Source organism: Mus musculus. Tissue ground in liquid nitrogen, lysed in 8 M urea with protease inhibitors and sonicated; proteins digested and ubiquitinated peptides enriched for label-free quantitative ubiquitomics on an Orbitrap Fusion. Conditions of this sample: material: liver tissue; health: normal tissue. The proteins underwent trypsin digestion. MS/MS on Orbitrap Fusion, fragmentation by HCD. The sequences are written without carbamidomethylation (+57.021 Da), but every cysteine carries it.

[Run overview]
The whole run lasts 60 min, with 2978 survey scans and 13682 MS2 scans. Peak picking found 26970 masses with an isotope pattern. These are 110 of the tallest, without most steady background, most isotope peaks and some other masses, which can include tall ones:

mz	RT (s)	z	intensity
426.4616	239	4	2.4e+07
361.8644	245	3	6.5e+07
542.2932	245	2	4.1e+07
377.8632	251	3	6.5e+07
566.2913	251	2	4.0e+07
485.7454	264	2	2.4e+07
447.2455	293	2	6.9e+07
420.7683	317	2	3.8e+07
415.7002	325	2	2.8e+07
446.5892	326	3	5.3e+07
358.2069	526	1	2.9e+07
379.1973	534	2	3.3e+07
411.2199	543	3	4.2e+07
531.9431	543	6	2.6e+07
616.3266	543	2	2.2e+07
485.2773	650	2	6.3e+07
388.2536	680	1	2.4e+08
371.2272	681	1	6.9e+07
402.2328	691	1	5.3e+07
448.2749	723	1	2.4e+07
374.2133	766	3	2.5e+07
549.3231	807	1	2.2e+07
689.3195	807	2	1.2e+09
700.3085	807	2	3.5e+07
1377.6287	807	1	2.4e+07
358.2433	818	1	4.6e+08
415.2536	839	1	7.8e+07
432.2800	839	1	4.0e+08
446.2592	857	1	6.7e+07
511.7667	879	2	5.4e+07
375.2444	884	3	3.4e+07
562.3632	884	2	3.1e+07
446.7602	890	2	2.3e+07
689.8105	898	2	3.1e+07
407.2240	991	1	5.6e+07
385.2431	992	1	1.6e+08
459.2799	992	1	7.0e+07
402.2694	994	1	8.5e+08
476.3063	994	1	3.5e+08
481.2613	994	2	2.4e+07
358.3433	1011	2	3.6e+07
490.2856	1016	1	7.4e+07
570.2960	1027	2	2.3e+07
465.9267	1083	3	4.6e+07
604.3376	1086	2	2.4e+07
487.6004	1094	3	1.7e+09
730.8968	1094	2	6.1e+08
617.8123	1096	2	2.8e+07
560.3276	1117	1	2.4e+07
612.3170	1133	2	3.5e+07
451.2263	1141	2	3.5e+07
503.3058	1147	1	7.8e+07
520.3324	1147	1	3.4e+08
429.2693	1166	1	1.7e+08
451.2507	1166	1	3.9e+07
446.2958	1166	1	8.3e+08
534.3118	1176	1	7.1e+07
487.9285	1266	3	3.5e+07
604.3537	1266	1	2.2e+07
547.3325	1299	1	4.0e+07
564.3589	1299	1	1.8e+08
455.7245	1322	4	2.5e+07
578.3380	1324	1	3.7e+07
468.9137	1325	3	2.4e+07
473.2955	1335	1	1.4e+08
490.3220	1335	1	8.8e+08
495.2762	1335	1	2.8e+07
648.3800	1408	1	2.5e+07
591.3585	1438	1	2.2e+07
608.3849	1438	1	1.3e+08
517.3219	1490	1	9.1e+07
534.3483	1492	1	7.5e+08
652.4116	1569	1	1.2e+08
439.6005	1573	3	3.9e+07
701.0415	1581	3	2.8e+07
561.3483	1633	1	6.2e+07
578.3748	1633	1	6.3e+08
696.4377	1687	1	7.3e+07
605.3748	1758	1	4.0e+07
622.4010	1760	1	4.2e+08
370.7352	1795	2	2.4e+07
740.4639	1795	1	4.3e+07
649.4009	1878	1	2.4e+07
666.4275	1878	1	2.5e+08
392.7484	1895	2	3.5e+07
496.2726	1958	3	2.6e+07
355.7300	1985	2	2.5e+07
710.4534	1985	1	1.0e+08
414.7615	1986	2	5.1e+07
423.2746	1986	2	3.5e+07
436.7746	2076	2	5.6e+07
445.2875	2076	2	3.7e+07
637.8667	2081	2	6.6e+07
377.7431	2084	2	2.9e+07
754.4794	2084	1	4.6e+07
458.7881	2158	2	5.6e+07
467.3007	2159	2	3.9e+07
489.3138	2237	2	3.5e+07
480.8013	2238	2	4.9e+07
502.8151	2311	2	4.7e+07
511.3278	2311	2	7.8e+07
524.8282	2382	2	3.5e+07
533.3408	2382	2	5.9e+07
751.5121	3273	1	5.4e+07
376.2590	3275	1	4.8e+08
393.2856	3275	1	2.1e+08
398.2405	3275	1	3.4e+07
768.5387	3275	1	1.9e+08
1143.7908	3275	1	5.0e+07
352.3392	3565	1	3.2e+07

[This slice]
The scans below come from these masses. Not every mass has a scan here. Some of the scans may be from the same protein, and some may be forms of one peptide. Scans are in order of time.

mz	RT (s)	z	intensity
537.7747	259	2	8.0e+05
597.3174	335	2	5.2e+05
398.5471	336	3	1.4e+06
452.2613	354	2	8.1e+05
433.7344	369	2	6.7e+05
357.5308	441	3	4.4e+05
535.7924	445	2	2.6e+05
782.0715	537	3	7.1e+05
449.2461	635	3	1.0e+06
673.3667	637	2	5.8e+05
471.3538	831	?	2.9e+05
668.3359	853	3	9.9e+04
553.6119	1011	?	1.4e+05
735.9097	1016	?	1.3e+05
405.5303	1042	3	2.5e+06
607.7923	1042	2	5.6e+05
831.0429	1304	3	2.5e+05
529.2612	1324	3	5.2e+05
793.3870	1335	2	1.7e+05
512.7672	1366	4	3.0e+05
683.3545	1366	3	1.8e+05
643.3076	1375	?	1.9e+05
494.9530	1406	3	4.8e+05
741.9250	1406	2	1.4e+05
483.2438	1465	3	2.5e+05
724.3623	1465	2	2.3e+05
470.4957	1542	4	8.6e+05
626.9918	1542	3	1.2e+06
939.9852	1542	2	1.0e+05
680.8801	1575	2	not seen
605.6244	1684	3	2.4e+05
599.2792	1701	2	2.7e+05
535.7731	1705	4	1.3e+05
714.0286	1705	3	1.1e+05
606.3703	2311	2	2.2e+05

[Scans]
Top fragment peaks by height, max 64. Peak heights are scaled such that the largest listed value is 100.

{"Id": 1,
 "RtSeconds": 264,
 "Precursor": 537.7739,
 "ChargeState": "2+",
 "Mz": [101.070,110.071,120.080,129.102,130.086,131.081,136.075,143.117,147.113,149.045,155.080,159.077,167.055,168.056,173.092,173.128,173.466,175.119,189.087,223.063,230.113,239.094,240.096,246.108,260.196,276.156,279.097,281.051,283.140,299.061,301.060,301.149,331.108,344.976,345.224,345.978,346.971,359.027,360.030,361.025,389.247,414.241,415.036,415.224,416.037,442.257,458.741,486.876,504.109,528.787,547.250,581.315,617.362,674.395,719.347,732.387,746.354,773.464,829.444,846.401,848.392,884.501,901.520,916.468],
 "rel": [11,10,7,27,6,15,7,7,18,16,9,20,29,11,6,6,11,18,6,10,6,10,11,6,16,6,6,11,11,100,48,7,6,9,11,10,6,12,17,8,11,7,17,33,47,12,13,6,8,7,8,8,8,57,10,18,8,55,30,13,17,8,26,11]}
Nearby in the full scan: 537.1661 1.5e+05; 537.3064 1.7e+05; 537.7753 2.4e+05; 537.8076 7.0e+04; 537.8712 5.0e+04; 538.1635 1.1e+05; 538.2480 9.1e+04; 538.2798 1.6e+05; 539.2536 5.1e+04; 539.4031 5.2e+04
Assignment: SASPDDIK[GG]K 99%
Annotation: 129.102 (y1-18), 130.086 (y1-17), 131.081 (a2), 147.113 (y1), 159.077 (b2), 246.108 (b3), 389.247 (y2), 415.224 (y6^2), 458.741 (y7^2), 617.362 (y4), 732.387 (y5), 829.444 (y6), 916.468 (y7)

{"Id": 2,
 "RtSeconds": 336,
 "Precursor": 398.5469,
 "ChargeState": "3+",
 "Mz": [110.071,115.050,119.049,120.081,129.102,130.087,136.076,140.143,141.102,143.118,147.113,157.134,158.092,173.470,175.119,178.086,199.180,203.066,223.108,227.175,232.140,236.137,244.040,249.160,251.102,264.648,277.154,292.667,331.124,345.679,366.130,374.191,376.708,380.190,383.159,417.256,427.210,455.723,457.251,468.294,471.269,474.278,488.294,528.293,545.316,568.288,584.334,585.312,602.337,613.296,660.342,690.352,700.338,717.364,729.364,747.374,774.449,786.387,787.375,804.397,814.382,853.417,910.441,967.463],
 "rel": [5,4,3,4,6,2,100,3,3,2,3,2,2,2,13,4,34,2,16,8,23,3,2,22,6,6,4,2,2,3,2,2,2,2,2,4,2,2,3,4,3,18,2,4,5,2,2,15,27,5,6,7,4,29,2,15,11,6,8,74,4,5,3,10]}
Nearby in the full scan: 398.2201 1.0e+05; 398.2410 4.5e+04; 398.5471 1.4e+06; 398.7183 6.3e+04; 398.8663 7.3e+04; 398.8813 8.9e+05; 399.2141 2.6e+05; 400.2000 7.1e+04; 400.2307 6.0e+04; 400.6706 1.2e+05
Assignment: ILYSDQK[GG]GR 99%
Annotation: 136.076 (Y immonium), 158.092 (y1-17), 175.119 (y1), 199.180 (a2), 203.066 (internal-SD), 223.108 (internal-YS-28), 227.175 (b2), 232.140 (y2), 249.160 (internal-LY-28), 251.102 (internal-YS), 277.154 (internal-LY), 331.124 (internal-SDQ), 366.130 (internal-YSD), 457.251 (y3-17), 474.278 (y3), 585.312 (y4-17), 602.337 (y4), 700.338 (y5-17), 717.364 (y5), 786.387 (y6-18), 787.375 (y6-17), 804.397 (y6), 967.463 (y7)

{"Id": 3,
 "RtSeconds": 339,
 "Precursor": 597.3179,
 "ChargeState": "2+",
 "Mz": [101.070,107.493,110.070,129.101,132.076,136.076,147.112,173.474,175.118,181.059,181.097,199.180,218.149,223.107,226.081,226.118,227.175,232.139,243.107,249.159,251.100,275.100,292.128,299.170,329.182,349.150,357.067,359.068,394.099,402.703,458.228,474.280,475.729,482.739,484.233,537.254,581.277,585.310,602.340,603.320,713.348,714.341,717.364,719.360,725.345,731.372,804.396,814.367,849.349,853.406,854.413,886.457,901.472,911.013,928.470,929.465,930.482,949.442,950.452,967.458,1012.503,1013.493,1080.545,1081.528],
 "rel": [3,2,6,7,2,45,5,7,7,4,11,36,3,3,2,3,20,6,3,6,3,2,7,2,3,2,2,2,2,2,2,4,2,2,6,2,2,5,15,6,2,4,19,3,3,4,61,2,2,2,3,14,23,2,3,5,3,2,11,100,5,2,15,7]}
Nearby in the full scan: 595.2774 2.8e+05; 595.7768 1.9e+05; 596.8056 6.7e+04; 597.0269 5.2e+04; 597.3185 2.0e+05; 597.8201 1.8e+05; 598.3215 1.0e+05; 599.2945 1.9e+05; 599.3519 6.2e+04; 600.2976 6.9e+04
The same neutral mass as scan 2, in a different charge state and at about the same time. Recurring here: scan 2's b2, y1, y2, y3, y4, y5, y6 and y7.
Assignment: ILYSDQK[GG]GR 99%
Annotation: 101.070 (Q immonium), 136.076 (Y immonium), 175.118 (y1), 199.180 (a2), 227.175 (b2), 232.139 (y2), 402.703 (y6^2), 474.280 (y3), 484.233 (y7^2), 585.310 (y4-17), 602.340 (y4), 717.364 (y5), 804.396 (y6), 949.442 (y7-18), 967.458 (y7), 1080.545 (y8)

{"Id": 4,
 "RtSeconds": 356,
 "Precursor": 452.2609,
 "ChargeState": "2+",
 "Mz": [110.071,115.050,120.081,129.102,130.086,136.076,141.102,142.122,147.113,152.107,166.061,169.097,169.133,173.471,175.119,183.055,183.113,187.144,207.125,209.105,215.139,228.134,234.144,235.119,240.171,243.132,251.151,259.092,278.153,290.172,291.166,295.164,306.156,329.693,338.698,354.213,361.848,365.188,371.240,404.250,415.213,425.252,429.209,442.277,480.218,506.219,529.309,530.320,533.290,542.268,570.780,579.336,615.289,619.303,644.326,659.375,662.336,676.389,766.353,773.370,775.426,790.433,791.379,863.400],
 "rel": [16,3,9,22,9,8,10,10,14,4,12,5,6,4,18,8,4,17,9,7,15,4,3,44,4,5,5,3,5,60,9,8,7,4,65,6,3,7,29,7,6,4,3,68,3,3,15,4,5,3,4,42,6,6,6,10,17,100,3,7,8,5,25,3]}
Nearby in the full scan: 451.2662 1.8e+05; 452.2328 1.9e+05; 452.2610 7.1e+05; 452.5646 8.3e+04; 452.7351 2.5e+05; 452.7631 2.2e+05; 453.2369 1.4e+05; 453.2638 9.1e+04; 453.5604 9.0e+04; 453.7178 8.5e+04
Assignment: AGVPHAPVR 99%
Annotation: 110.071 (H immonium), 141.102 (internal-AP-28), 169.097 (internal-AP), 175.119 (y1), 207.125 (internal-PH-28), 209.105 (internal-HA), 228.134 (b3), 235.119 (internal-PH), 290.172 (y5^2), 306.156 (internal-PHA), 338.698 (y6^2), 354.213 (y3-17), 371.240 (y3), 425.252 (y4-17), 442.277 (y4), 579.336 (y5), 676.389 (y6)

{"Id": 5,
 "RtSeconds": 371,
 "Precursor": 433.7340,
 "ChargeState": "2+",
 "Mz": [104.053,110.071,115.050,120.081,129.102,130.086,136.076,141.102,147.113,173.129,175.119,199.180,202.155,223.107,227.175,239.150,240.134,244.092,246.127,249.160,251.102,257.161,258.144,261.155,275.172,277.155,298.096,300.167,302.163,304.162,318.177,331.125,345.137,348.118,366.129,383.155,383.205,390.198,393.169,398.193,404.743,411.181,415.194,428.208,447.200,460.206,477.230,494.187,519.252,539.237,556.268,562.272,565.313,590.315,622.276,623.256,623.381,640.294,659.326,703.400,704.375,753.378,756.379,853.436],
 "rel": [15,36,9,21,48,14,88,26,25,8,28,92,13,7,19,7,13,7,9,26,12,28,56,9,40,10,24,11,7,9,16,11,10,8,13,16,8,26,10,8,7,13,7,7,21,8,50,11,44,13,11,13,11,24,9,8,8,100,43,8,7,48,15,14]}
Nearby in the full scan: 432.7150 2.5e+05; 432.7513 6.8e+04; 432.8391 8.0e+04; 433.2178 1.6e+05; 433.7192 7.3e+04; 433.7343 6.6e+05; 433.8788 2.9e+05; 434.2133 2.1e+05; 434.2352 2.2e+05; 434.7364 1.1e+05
Relative to scan 2, this peptide measures about 327.17 Da lighter. The peaks in common include that scan's b2. Moved by the same mass: that scan's y3 to 147.113 (y1 here), y4 to 275.172 (y2 here), y5 to 390.198 (y3 here), y6 to 477.230 (y4 here), y7 to 640.294 (y5 here).
Assignment: ILYSDQK 99%
Annotation: 129.102 (y1-18), 130.086 (y1-17), 136.076 (Y immonium), 147.113 (y1), 199.180 (a2), 223.107 (internal-YS-28), 227.175 (b2), 244.092 (internal-DQ), 249.160 (internal-LY-28), 251.102 (internal-YS), 257.161 (y2-18), 258.144 (y2-17), 275.172 (y2), 277.155 (internal-LY), 331.125 (internal-SDQ), 348.118 (internal-YSD-18), 366.129 (internal-YSD), 390.198 (y3), 460.206 (y4-17), 477.230 (y4), 494.187 (internal-YSDQ), 640.294 (y5), 753.378 (y6)

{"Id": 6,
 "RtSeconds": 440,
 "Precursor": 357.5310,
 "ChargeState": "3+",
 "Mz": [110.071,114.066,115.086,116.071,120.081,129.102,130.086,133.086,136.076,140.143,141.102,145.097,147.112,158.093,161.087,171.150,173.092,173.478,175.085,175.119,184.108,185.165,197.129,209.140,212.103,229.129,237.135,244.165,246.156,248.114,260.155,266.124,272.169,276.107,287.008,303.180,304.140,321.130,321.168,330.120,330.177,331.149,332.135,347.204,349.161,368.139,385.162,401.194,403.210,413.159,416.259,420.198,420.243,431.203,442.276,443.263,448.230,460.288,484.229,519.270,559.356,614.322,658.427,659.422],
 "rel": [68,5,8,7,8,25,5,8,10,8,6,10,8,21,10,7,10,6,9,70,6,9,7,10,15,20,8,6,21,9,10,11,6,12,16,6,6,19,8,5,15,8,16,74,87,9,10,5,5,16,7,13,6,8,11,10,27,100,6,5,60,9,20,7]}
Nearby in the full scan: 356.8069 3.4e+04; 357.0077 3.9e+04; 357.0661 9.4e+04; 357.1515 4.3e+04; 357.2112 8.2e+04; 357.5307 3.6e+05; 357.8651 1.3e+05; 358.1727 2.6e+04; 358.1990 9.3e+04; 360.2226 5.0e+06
Assignment: M[Oxidation]GAHVVLTAR 99%
Annotation: 110.071 (H immonium), 145.097 (internal-TA-28), 158.093 (y1-17), 173.092 (internal-TA), 175.119 (y1), 209.140 (internal-HV-28), 212.103 (b3-64), 229.129 (y2-17), 237.135 (internal-HV), 246.156 (y2), 266.124 (internal-GAH), 330.177 (y3-17), 347.204 (y3), 349.161 (b4-64), 385.162 (a4), 413.159 (b4), 442.276 (y4-18), 443.263 (y4-17), 448.230 (b5-64), 460.288 (y4), 559.356 (y5), 658.427 (y6)

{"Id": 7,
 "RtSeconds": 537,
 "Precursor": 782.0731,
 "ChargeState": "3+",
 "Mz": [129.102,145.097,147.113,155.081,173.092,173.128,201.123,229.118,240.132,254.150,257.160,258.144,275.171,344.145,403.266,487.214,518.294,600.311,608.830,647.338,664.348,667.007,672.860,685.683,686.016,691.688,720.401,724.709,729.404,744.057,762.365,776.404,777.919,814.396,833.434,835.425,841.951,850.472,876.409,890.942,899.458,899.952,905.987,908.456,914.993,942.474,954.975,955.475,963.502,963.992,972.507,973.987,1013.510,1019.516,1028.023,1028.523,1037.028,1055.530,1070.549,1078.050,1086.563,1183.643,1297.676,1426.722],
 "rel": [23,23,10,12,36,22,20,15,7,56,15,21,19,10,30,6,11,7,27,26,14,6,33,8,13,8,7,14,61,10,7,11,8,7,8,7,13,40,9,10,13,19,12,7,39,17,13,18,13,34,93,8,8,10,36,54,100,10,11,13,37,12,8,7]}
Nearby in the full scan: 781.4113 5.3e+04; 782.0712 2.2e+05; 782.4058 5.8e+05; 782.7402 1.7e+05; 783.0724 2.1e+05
Assignment: no confident match

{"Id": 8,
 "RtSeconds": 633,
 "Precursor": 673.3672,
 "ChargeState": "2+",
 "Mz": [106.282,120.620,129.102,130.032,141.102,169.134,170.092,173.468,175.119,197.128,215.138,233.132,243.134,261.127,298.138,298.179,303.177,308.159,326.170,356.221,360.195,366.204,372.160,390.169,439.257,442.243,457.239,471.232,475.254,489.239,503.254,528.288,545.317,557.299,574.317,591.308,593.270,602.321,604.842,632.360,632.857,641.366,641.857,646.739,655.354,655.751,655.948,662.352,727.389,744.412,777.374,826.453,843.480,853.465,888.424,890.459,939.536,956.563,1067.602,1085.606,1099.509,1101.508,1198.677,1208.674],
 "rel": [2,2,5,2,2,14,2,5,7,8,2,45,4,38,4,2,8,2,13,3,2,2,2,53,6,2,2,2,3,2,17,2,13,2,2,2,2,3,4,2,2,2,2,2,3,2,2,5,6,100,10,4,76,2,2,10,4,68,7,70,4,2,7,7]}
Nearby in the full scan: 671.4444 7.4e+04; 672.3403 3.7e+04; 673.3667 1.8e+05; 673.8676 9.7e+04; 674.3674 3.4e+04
Assignment: M[Oxidation]LELVAQK[GG]QR 99%
Annotation: 175.119 (y1), 197.128 (b2-64), 215.138 (internal-LE-28), 233.132 (a2), 243.134 (internal-LE), 261.127 (b2), 303.177 (y2), 326.170 (b3-64), 372.160 (b3-18), 390.169 (b3), 439.257 (b4-64), 442.243 (internal-AQK[GG]), 503.254 (b4), 528.288 (y3-17), 545.317 (y3), 602.321 (b5), 641.366 (precursor-64^2), 655.354 (b6-18), 727.389 (y5-17), 744.412 (y5), 826.453 (y6-17), 843.480 (y6), 939.536 (y7-17), 956.563 (y7), 1067.602 (y8-18), 1085.606 (y8)

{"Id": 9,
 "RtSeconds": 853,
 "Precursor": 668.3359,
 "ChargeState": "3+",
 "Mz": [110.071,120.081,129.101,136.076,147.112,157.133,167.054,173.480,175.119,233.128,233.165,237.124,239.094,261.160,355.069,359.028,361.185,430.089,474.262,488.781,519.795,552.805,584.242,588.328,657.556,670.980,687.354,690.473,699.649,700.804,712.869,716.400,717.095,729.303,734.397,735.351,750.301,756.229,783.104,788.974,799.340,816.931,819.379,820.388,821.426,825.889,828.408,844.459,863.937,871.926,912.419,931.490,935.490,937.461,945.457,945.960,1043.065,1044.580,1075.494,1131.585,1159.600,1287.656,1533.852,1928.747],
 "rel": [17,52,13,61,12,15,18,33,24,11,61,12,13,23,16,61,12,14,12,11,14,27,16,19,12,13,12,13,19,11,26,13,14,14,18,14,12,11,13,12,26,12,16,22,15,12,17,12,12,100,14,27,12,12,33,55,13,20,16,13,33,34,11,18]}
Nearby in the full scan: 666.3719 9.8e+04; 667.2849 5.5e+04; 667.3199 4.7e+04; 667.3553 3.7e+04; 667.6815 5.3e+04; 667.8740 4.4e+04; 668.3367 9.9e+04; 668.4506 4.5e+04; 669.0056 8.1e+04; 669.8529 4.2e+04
Assignment: IFSGSSHQDLSQK[GG]IADR 99%
Annotation: 110.071 (H immonium), 120.081 (F immonium), 175.119 (y1), 233.165 (a2), 261.160 (b2), 361.185 (y3), 474.262 (y4), 712.869 (y11^2), 716.400 (y5), 828.408 (y14^2), 844.459 (y6), 871.926 (y15^2), 931.490 (y7), 945.457 (y16^2), 945.960 (y16^2 M+1), 1044.580 (y8), 1159.600 (y9), 1287.656 (y10)

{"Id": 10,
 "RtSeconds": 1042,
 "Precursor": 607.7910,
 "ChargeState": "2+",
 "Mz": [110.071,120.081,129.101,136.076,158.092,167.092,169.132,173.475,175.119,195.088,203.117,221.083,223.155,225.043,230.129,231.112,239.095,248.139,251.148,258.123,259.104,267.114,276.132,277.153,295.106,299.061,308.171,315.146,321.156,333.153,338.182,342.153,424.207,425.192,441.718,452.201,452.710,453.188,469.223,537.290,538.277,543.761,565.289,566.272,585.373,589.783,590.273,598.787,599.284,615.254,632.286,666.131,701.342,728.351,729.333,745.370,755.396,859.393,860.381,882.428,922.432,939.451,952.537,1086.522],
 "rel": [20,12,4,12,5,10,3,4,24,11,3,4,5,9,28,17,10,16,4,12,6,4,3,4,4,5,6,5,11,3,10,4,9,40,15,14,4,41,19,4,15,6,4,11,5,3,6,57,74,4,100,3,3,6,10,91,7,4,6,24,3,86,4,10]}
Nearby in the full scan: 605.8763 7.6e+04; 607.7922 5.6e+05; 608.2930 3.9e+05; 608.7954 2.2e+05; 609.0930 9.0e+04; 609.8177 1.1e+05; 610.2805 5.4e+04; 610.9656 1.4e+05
Assignment: QFGHIYMYR 99%
Annotation: 110.071 (H immonium), 120.081 (F immonium), 136.076 (Y immonium), 158.092 (y1-17), 167.092 (internal-GH-28), 175.119 (y1), 195.088 (internal-GH), 223.155 (internal-HI-28), 248.139 (a2), 251.148 (internal-HI), 258.123 (b2-18), 259.104 (b2-17), 276.132 (b2), 277.153 (internal-IY), 308.171 (internal-GHI), 315.146 (b3-18), 321.156 (y2-17), 333.153 (b3), 338.182 (y2), 342.153 (internal-FGH), 441.718 (y6^2), 452.201 (b4-18), 453.188 (b4-17), 469.223 (y3), 543.761 (y8^2), 565.289 (b5-18), 566.272 (b5-17), 598.787 (precursor-18^2), 599.284 (precursor-17^2), 615.254 (y4-17), 632.286 (y4), 728.351 (b6-18), 729.333 (b6-17), 745.370 (y5), 859.393 (b7-18), 860.381 (b7-17), 882.428 (y6), 922.432 (y7-17), 939.451 (y7), 1086.522 (y8)

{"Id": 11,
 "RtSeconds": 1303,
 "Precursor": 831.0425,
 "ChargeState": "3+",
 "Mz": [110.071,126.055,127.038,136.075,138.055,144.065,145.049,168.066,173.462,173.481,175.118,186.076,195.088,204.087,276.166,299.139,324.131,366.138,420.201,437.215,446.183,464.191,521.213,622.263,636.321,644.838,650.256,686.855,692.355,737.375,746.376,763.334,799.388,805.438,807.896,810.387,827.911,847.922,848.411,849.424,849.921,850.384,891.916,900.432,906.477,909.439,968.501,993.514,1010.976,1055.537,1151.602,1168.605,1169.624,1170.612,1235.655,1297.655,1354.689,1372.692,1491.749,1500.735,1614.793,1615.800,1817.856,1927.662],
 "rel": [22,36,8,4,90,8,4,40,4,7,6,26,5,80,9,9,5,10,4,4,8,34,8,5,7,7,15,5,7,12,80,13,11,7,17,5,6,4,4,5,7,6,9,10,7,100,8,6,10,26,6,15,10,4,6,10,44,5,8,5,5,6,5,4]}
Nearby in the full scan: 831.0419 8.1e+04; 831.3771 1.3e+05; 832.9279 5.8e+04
Assignment: YYHGELSYLNVTR with an N-glycan of about 876 Da, composition not settled 90%
Annotation: 110.071 (H immonium), 136.075 (Y immonium), 138.055 (ox HexNAc fragment), 144.065 (ox HexNAc fragment), 168.066 (ox HexNAc-2H2O), 175.118 (y1), 186.076 (ox HexNAc-H2O), 195.088 (internal-HG), 204.087 (ox HexNAc), 276.166 (y2), 299.139 (a2), 324.131 (internal-HGE), 366.138 (ox HexHexNAc), 437.215 (internal-HGEL), 446.183 (b3-18), 464.191 (b3), 521.213 (b4), 622.263 (a5), 636.321 (y11-17^2), 644.838 (y11^2), 650.256 (b5), 763.334 (b6), 807.896 (Y0^2), 850.384 (b7), 909.439 (Y1^2), 1010.976 (Y2^2), 1151.602 (y10), 1614.793 (Y0), 1615.800 (Y0 M+1), 1817.856 (Y1)

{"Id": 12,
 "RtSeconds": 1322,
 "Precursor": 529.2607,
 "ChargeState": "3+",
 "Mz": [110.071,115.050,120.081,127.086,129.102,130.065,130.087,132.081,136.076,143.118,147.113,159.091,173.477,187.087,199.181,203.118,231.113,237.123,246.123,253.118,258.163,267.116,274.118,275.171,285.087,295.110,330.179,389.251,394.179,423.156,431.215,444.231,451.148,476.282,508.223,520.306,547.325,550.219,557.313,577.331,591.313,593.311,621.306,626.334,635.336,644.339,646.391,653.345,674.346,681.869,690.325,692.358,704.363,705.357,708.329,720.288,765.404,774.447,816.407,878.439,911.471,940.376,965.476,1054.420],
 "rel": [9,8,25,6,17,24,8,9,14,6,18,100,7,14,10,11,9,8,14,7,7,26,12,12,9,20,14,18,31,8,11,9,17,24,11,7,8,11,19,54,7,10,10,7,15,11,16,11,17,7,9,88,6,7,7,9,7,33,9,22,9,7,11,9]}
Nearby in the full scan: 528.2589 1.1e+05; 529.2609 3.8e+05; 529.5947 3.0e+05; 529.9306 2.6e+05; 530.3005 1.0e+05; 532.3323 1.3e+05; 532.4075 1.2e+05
Assignment: M[Oxidation]FVGGLSWDTSK[GG]K 99%
Annotation: 115.050 (internal-GG), 120.081 (F immonium), 129.102 (y1-18), 130.087 (y1-17), 147.113 (y1), 159.091 (W immonium), 231.113 (b2-64), 246.123 (internal-SW-28), 267.116 (a2), 274.118 (internal-SW), 295.110 (b2), 330.179 (b3-64), 389.251 (y2), 394.179 (b3), 476.282 (y3), 508.223 (b5), 577.331 (y4), 593.311 (a6), 621.306 (b6), 644.339 (b7-64), 674.346 (y5-18), 690.325 (b7-18), 692.358 (y5), 878.439 (y6), 965.476 (y7)

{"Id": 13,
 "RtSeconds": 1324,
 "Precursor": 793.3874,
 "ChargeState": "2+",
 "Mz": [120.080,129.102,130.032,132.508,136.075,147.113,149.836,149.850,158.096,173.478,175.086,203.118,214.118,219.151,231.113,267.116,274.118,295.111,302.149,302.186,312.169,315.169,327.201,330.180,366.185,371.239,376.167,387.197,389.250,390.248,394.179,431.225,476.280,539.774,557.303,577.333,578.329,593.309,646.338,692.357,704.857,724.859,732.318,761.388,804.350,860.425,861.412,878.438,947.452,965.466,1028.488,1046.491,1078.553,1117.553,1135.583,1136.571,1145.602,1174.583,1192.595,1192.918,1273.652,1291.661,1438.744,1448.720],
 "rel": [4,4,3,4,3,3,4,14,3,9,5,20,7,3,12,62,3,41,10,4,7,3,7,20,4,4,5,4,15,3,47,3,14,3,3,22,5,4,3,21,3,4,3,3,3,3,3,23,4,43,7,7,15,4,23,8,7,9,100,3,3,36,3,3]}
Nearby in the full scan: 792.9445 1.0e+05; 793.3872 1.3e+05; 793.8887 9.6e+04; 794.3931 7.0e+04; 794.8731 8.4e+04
The same neutral mass as scan 12, in a different charge state and at about the same time. Recurring here: that scan's b3, y1, y2, y3, y4, y5, y6 and y7.
Assignment: M[Oxidation]FVGGLSWDTSK[GG]K 99%
Annotation: 120.080 (F immonium), 129.102 (y1-18), 147.113 (y1), 214.118 (internal-VGG), 231.113 (b2-64), 267.116 (a2), 274.118 (internal-SW), 295.111 (b2), 327.201 (internal-VGGL), 330.180 (b3-64), 366.185 (a3), 371.239 (y2-18), 376.167 (b3-18), 389.250 (y2), 394.179 (b3), 431.225 (internal-TSK[GG]), 476.280 (y3), 539.774 (y8^2), 577.333 (y4), 646.338 (y11^2), 692.357 (y5), 761.388 (precursor-64^2), 860.425 (y6-18), 861.412 (y6-17), 878.438 (y6), 947.452 (y7-18), 965.466 (y7), 1046.491 (b10-64), 1078.553 (y8), 1117.553 (y9-18), 1135.583 (y9), 1174.583 (y10-18), 1192.595 (y10), 1273.652 (y11-18), 1291.661 (y11), 1438.744 (y12)

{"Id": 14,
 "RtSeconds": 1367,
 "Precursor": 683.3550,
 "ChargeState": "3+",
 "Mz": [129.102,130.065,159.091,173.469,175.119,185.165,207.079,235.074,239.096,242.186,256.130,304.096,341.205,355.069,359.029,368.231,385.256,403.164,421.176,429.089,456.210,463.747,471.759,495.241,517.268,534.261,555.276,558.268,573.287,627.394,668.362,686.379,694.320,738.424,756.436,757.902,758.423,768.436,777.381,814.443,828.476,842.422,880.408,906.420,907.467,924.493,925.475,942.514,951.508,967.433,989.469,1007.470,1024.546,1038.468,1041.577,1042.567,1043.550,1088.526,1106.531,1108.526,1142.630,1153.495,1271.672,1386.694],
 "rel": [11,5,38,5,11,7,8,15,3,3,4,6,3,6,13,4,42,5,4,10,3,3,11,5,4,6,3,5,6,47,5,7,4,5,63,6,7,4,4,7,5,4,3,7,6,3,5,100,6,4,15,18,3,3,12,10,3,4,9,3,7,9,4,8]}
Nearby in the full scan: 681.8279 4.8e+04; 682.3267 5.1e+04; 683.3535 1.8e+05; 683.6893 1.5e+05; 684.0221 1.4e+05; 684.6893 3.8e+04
Assignment: M[Oxidation]SSVLKDETVWEK[GG]PLR 99%
Annotation: 159.091 (W immonium), 175.119 (y1), 207.079 (a2), 235.074 (b2), 242.186 (internal-LK), 304.096 (b3-18), 368.231 (y3-17), 385.256 (y3), 403.164 (b4-18), 421.176 (b4), 471.759 (y6^2), 534.261 (b5), 558.268 (internal-WEK[GG]), 627.394 (y4), 738.424 (y5-18), 756.436 (y5), 757.902 (y11^2), 777.381 (b7), 814.443 (y12^2), 842.422 (b8-64), 906.420 (b8), 942.514 (y6), 989.469 (b9-18), 1007.470 (b9), 1041.577 (y7), 1088.526 (b10-18), 1106.531 (b10), 1142.630 (y8), 1271.672 (y9), 1386.694 (y10)

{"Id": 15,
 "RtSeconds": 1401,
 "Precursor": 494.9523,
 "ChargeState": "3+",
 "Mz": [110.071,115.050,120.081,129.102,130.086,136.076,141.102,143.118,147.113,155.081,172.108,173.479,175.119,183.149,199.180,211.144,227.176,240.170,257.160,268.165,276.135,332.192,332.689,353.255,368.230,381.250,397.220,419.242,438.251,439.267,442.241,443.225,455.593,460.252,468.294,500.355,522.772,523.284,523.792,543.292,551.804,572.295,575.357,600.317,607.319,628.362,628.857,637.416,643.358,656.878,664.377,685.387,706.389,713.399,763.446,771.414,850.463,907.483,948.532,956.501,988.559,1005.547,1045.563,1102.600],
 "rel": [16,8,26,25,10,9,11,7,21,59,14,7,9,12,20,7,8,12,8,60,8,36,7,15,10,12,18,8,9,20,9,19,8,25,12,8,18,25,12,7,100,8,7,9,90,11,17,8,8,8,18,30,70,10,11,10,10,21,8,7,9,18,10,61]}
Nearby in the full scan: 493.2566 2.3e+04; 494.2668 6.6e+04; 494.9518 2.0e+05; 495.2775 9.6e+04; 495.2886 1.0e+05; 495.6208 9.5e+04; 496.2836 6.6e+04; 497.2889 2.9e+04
Assignment: IPGLPGK[GG]VFQGQK 99%
Annotation: 120.081 (F immonium), 129.102 (y1-18), 130.086 (y1-17), 147.113 (y1), 155.081 (internal-PG), 183.149 (a2), 211.144 (b2), 240.170 (a3), 257.160 (y2-18), 268.165 (b3), 276.135 (internal-FQ), 332.192 (y3), 353.255 (a4), 381.250 (b4), 397.220 (internal-PGK[GG]), 442.241 (y4-18), 443.225 (y4-17), 460.252 (y4), 543.292 (y9-17^2), 551.804 (y9^2), 607.319 (y5), 643.358 (internal-PGK[GG]VF), 664.377 (internal-PGLPGK[GG]), 685.387 (y12^2), 706.389 (y6), 771.414 (internal-PGK[GG]VFQ), 948.532 (y7), 1005.547 (y8), 1102.600 (y9)

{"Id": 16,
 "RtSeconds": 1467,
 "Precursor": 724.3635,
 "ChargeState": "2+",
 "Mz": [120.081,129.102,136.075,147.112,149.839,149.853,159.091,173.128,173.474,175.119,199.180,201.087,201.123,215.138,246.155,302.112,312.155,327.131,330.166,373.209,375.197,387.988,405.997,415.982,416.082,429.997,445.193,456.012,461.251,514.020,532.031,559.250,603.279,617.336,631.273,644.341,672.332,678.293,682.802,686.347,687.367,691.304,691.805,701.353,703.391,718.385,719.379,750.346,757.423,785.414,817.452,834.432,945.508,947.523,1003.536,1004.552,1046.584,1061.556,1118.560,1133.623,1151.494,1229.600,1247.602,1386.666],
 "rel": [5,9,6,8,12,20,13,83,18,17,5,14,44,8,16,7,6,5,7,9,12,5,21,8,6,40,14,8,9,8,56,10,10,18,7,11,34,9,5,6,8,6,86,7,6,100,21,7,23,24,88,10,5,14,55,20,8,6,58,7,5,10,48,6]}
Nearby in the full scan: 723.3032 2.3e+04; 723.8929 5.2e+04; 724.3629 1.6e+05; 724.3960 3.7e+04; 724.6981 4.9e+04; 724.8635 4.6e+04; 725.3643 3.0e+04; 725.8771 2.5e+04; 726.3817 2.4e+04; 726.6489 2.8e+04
Assignment: SLEDWVTK[GG]EAR 99%
Annotation: 159.091 (W immonium), 173.128 (a2), 175.119 (y1), 201.087 (internal-EA), 201.123 (b2), 246.155 (y2), 302.112 (internal-DW), 312.155 (b3-18), 330.166 (b3), 375.197 (y3), 445.193 (b4), 603.279 (a5), 617.336 (y4), 631.273 (b5), 672.332 (y10-17^2), 701.353 (y5-17), 718.385 (y5), 817.452 (y6), 1003.536 (y7), 1118.560 (y8), 1229.600 (y9-18), 1247.602 (y9)

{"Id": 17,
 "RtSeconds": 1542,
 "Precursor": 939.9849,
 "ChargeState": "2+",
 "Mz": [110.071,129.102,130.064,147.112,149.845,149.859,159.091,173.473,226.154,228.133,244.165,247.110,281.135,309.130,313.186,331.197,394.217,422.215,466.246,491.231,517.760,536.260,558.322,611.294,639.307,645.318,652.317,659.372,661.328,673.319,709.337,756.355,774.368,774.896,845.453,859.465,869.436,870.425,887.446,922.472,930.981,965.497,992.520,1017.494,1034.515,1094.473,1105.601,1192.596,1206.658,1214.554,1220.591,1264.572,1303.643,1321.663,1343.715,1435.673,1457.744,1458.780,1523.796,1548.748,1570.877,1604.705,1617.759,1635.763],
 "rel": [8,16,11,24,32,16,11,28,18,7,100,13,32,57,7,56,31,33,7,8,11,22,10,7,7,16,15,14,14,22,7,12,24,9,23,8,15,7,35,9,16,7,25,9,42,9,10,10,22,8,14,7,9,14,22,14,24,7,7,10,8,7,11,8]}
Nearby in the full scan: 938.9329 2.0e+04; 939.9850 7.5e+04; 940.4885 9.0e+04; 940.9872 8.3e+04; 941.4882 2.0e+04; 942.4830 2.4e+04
Assignment: GGGHINHTIFWTNLSPK 99%
Annotation: 110.071 (H immonium), 129.102 (y1-18), 147.112 (y1), 159.091 (W immonium), 226.154 (y2-18), 228.133 (internal-IN), 244.165 (y2), 281.135 (a4), 309.130 (b4), 313.186 (y3-18), 331.197 (y3), 394.217 (a5), 422.215 (b5), 517.760 (b10^2), 536.260 (b6), 558.322 (y5), 645.318 (a7), 652.317 (b12-18^2), 659.372 (y6), 661.328 (b12^2), 673.319 (b7), 709.337 (b13-18^2), 756.355 (b8-18), 774.368 (b8), 774.896 (b14^2), 845.453 (y7), 869.436 (b9-18), 870.425 (b9-17), 887.446 (b9), 930.981 (precursor-18^2), 992.520 (y8), 1017.494 (b10-17), 1034.515 (b10), 1105.601 (y9), 1192.596 (a11), 1206.658 (y10), 1220.591 (b11), 1303.643 (b12-18), 1321.663 (b12), 1343.715 (y11), 1435.673 (b13), 1457.744 (y12), 1548.748 (b14)

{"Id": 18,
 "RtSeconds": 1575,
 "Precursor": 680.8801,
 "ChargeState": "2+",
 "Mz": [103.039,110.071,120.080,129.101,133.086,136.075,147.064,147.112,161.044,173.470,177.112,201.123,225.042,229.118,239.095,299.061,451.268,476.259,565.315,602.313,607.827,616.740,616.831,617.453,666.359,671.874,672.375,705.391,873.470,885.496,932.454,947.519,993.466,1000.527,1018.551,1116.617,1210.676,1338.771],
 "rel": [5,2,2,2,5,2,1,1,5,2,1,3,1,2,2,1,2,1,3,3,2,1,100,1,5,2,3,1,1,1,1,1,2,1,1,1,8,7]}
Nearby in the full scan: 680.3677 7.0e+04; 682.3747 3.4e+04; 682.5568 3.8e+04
Assignment: DILAELTK[GG]SQK with an M+1 precursor 85%; alternatively another sequence or form 15%
Annotation: 129.101 (y1-18), 147.112 (y1), 201.123 (a2), 229.118 (b2), 671.874 (precursor-17^2), 672.375 (precursor-17^2 M+1), 705.391 (y5), 947.519 (y7), 1000.527 (y8-18), 1018.551 (y8)

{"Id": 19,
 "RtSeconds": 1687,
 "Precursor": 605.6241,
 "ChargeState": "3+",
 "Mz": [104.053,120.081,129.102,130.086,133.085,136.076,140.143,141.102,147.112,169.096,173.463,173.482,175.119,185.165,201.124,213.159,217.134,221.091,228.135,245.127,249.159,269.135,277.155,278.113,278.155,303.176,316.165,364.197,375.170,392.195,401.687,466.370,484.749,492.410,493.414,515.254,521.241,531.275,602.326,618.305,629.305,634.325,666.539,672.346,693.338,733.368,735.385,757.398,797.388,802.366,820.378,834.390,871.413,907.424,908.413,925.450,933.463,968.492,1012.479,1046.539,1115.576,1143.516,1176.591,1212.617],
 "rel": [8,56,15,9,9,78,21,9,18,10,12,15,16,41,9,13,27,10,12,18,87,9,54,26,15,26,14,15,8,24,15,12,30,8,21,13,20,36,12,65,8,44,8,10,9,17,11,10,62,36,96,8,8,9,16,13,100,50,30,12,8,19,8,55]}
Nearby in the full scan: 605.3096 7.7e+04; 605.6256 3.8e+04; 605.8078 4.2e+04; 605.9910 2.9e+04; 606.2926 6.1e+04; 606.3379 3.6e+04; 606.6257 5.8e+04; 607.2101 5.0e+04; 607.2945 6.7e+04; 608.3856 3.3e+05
Assignment: FPAGGK[GG]MSQYLENMK 99%
Annotation: 104.053 (M immonium), 120.081 (F immonium), 129.102 (y1-18), 130.086 (y1-17), 136.076 (Y immonium), 147.112 (y1), 217.134 (a2), 245.127 (b2), 278.155 (y2), 316.165 (b3), 375.170 (y3-17), 392.195 (y3), 521.241 (y4), 634.325 (y5), 672.346 (b6), 693.338 (y10^2), 797.388 (y6), 834.390 (y14^2), 907.424 (y7-18), 908.413 (y7-17), 925.450 (y7), 1012.479 (y8), 1143.516 (y9)

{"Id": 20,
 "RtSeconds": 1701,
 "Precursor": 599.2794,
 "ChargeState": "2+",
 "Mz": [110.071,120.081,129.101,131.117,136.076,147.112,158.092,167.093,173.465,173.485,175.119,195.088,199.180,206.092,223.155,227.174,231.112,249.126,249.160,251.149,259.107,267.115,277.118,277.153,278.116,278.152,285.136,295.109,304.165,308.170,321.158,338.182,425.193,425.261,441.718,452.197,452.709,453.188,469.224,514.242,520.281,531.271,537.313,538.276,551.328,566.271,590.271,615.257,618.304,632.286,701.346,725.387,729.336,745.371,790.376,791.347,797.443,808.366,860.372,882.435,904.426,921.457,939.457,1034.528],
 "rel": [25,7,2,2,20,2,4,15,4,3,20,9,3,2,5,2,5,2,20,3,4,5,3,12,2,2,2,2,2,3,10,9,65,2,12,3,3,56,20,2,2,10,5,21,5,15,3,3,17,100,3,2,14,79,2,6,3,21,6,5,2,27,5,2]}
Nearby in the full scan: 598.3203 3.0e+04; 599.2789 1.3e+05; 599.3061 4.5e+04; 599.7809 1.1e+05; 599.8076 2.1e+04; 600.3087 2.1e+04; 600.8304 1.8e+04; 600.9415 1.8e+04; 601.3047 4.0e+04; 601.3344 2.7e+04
Relative to scan 10, the neutral mass is about 17.02 Da lighter. Recurring here: scan 10's y1, y2, y3, y4, y5, y6, y6^2 and y7. Moved by the same mass: that scan's b2 to 259.107.
Assignment: [Gln->pyro-Glu]-QFGHIYMYR 99%
Annotation: 110.071 (H immonium), 120.081 (F immonium), 136.076 (Y immonium), 158.092 (y1-17), 167.093 (internal-GH-28), 175.119 (y1), 195.088 (internal-GH), 223.155 (internal-HI-28), 231.112 (a2), 249.160 (internal-IY-28), 251.149 (internal-HI), 259.107 (b2), 267.115 (internal-YM-28), 277.153 (internal-IY), 295.109 (internal-YM), 308.170 (internal-GHI), 321.158 (y2-17), 338.182 (y2), 425.193 (a4), 441.718 (y6^2), 452.197 (y3-17), 453.188 (b4), 469.224 (y3), 538.276 (a5), 566.271 (b5), 590.271 (precursor-18^2), 615.257 (y4-17), 632.286 (y4), 729.336 (b6), 745.371 (y5), 860.372 (b7), 882.435 (y6), 939.457 (y7)

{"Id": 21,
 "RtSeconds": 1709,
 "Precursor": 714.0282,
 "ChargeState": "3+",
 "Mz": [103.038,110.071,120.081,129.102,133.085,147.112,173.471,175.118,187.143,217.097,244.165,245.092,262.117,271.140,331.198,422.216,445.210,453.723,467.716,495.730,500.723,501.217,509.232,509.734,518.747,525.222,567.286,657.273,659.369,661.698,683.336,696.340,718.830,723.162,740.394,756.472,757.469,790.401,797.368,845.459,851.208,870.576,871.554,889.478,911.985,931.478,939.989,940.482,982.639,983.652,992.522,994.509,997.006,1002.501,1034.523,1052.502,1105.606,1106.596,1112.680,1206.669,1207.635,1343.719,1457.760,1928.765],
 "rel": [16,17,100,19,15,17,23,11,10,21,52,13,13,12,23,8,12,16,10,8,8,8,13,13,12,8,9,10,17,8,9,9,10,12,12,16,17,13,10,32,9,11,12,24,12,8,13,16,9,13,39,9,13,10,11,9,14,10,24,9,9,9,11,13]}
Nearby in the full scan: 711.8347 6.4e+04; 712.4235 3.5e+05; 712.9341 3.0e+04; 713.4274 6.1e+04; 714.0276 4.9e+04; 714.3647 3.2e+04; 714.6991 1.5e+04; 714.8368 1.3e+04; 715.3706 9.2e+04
Compared with scan 17, this peptide measures about 261.11 Da heavier. The peaks in common include that scan's y3, y6, y7, y8, y9, y10, y11 and y12. Shifted by that mass: that scan's b5 to 683.336 (b7 here), b6 to 797.368 (b8 here).
Assignment: FNGGGHINHTIFWTNLSPK 99%
Annotation: 110.071 (H immonium), 120.081 (F immonium), 129.102 (y1-18), 147.112 (y1), 244.165 (y2), 245.092 (b2-17), 262.117 (b2), 331.198 (y3), 422.216 (internal-GHIN), 467.716 (b9^2), 509.232 (b10-18^2), 509.734 (b10-17^2), 659.369 (y6), 683.336 (b7), 797.368 (b8), 845.459 (y7), 931.478 (y17-17^2), 939.989 (y17^2), 940.482 (y17^2 M+1), 992.522 (y8), 997.006 (y18^2), 1105.606 (y9), 1206.669 (y10), 1343.719 (y11), 1457.760 (y12)

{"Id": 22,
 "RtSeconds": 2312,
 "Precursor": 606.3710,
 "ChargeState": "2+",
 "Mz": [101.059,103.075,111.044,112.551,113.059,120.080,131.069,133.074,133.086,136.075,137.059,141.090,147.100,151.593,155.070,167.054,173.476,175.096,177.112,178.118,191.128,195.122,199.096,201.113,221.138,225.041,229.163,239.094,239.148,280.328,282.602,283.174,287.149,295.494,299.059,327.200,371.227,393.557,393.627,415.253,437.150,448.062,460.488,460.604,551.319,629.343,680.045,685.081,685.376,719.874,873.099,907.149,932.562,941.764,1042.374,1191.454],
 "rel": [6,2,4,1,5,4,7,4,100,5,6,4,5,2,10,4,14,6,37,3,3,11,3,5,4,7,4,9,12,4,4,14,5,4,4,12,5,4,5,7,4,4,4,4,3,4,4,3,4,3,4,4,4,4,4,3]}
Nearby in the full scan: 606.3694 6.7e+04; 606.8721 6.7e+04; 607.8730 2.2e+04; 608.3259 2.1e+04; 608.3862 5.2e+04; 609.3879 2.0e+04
Assignment: no reliable match

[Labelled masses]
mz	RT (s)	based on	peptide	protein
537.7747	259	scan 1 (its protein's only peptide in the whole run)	SASPDDIK[GG]K	Dnajb2 (rests on one peptide)
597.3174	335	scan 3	ILYSDQK[GG]GR	Uroc1
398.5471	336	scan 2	ILYSDQK[GG]GR	Uroc1
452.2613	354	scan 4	AGVPHAPVR	Uroc1
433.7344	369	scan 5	ILYSDQK	Uroc1 (or a close relative)
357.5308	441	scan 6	M[Oxidation]GAHVVLTAR	Hsd11b1
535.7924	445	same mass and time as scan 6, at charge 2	M[Oxidation]GAHVVLTAR	Hsd11b1
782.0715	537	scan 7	unknown	-
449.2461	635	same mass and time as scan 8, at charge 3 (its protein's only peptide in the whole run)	M[Oxidation]LELVAQK[GG]QR	Ubxn1 (rests on one peptide)
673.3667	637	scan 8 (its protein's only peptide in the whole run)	M[Oxidation]LELVAQK[GG]QR	Ubxn1 (rests on one peptide)
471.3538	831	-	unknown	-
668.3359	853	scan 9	IFSGSSHQDLSQK[GG]IADR	Prps1
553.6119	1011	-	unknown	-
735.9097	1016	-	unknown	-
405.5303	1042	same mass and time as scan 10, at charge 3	QFGHIYMYR	Uroc1
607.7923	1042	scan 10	QFGHIYMYR	Uroc1
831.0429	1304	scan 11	YYHGELSYLNVTR plus an N-glycan near 876 Da; its composition is open	Ctsd
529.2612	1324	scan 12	M[Oxidation]FVGGLSWDTSK[GG]K	Hnrnpab
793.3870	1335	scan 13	M[Oxidation]FVGGLSWDTSK[GG]K	Hnrnpab
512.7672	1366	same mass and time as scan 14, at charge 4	M[Oxidation]SSVLKDETVWEK[GG]PLR	Cyp2d10 (or a close relative)
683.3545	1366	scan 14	M[Oxidation]SSVLKDETVWEK[GG]PLR	Cyp2d10 (or a close relative)
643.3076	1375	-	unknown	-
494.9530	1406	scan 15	IPGLPGK[GG]VFQGQK	Cyp2d10
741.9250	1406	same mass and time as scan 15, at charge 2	IPGLPGK[GG]VFQGQK	Cyp2d10
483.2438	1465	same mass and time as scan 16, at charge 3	SLEDWVTK[GG]EAR	Cyp2d10 (or a close relative)
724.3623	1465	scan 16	SLEDWVTK[GG]EAR	Cyp2d10 (or a close relative)
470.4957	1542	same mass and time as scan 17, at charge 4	GGGHINHTIFWTNLSPK	Sod2
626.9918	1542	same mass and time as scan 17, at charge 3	GGGHINHTIFWTNLSPK	Sod2
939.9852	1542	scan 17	GGGHINHTIFWTNLSPK	Sod2
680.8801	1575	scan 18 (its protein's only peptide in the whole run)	DILAELTK[GG]SQK with an M+1 precursor	Rnf123 (rests on one peptide)
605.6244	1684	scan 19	FPAGGK[GG]MSQYLENMK	Cyb5r3
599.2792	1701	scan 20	[Gln->pyro-Glu]-QFGHIYMYR	Uroc1
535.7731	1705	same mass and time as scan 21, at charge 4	FNGGGHINHTIFWTNLSPK	Sod2
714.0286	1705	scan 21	FNGGGHINHTIFWTNLSPK	Sod2
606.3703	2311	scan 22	unknown	-

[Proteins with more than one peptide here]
- Scans 2, 3, 4, 5, 10 and 20: 4 peptides of Urocanate hydratase (Uroc1, Q8VC12). These scans cover residues 24-32, 70-78 and 511-519 of its 676 residues. 1 of the peptides could also come from a close relative.
- Scans 14, 15 and 16: 3 peptides of Cytochrome P450 2D10 (Cyp2d10, P24456). These scans cover residues 151-161, 236-248 and 402-417 of its 504 residues. 2 of the peptides could also come from a close relative.
- Scans 17 and 21: 2 peptides of Superoxide dismutase [Mn], mitochondrial (Sod2, P09671). These scans cover residues 90-108 of its 222 residues.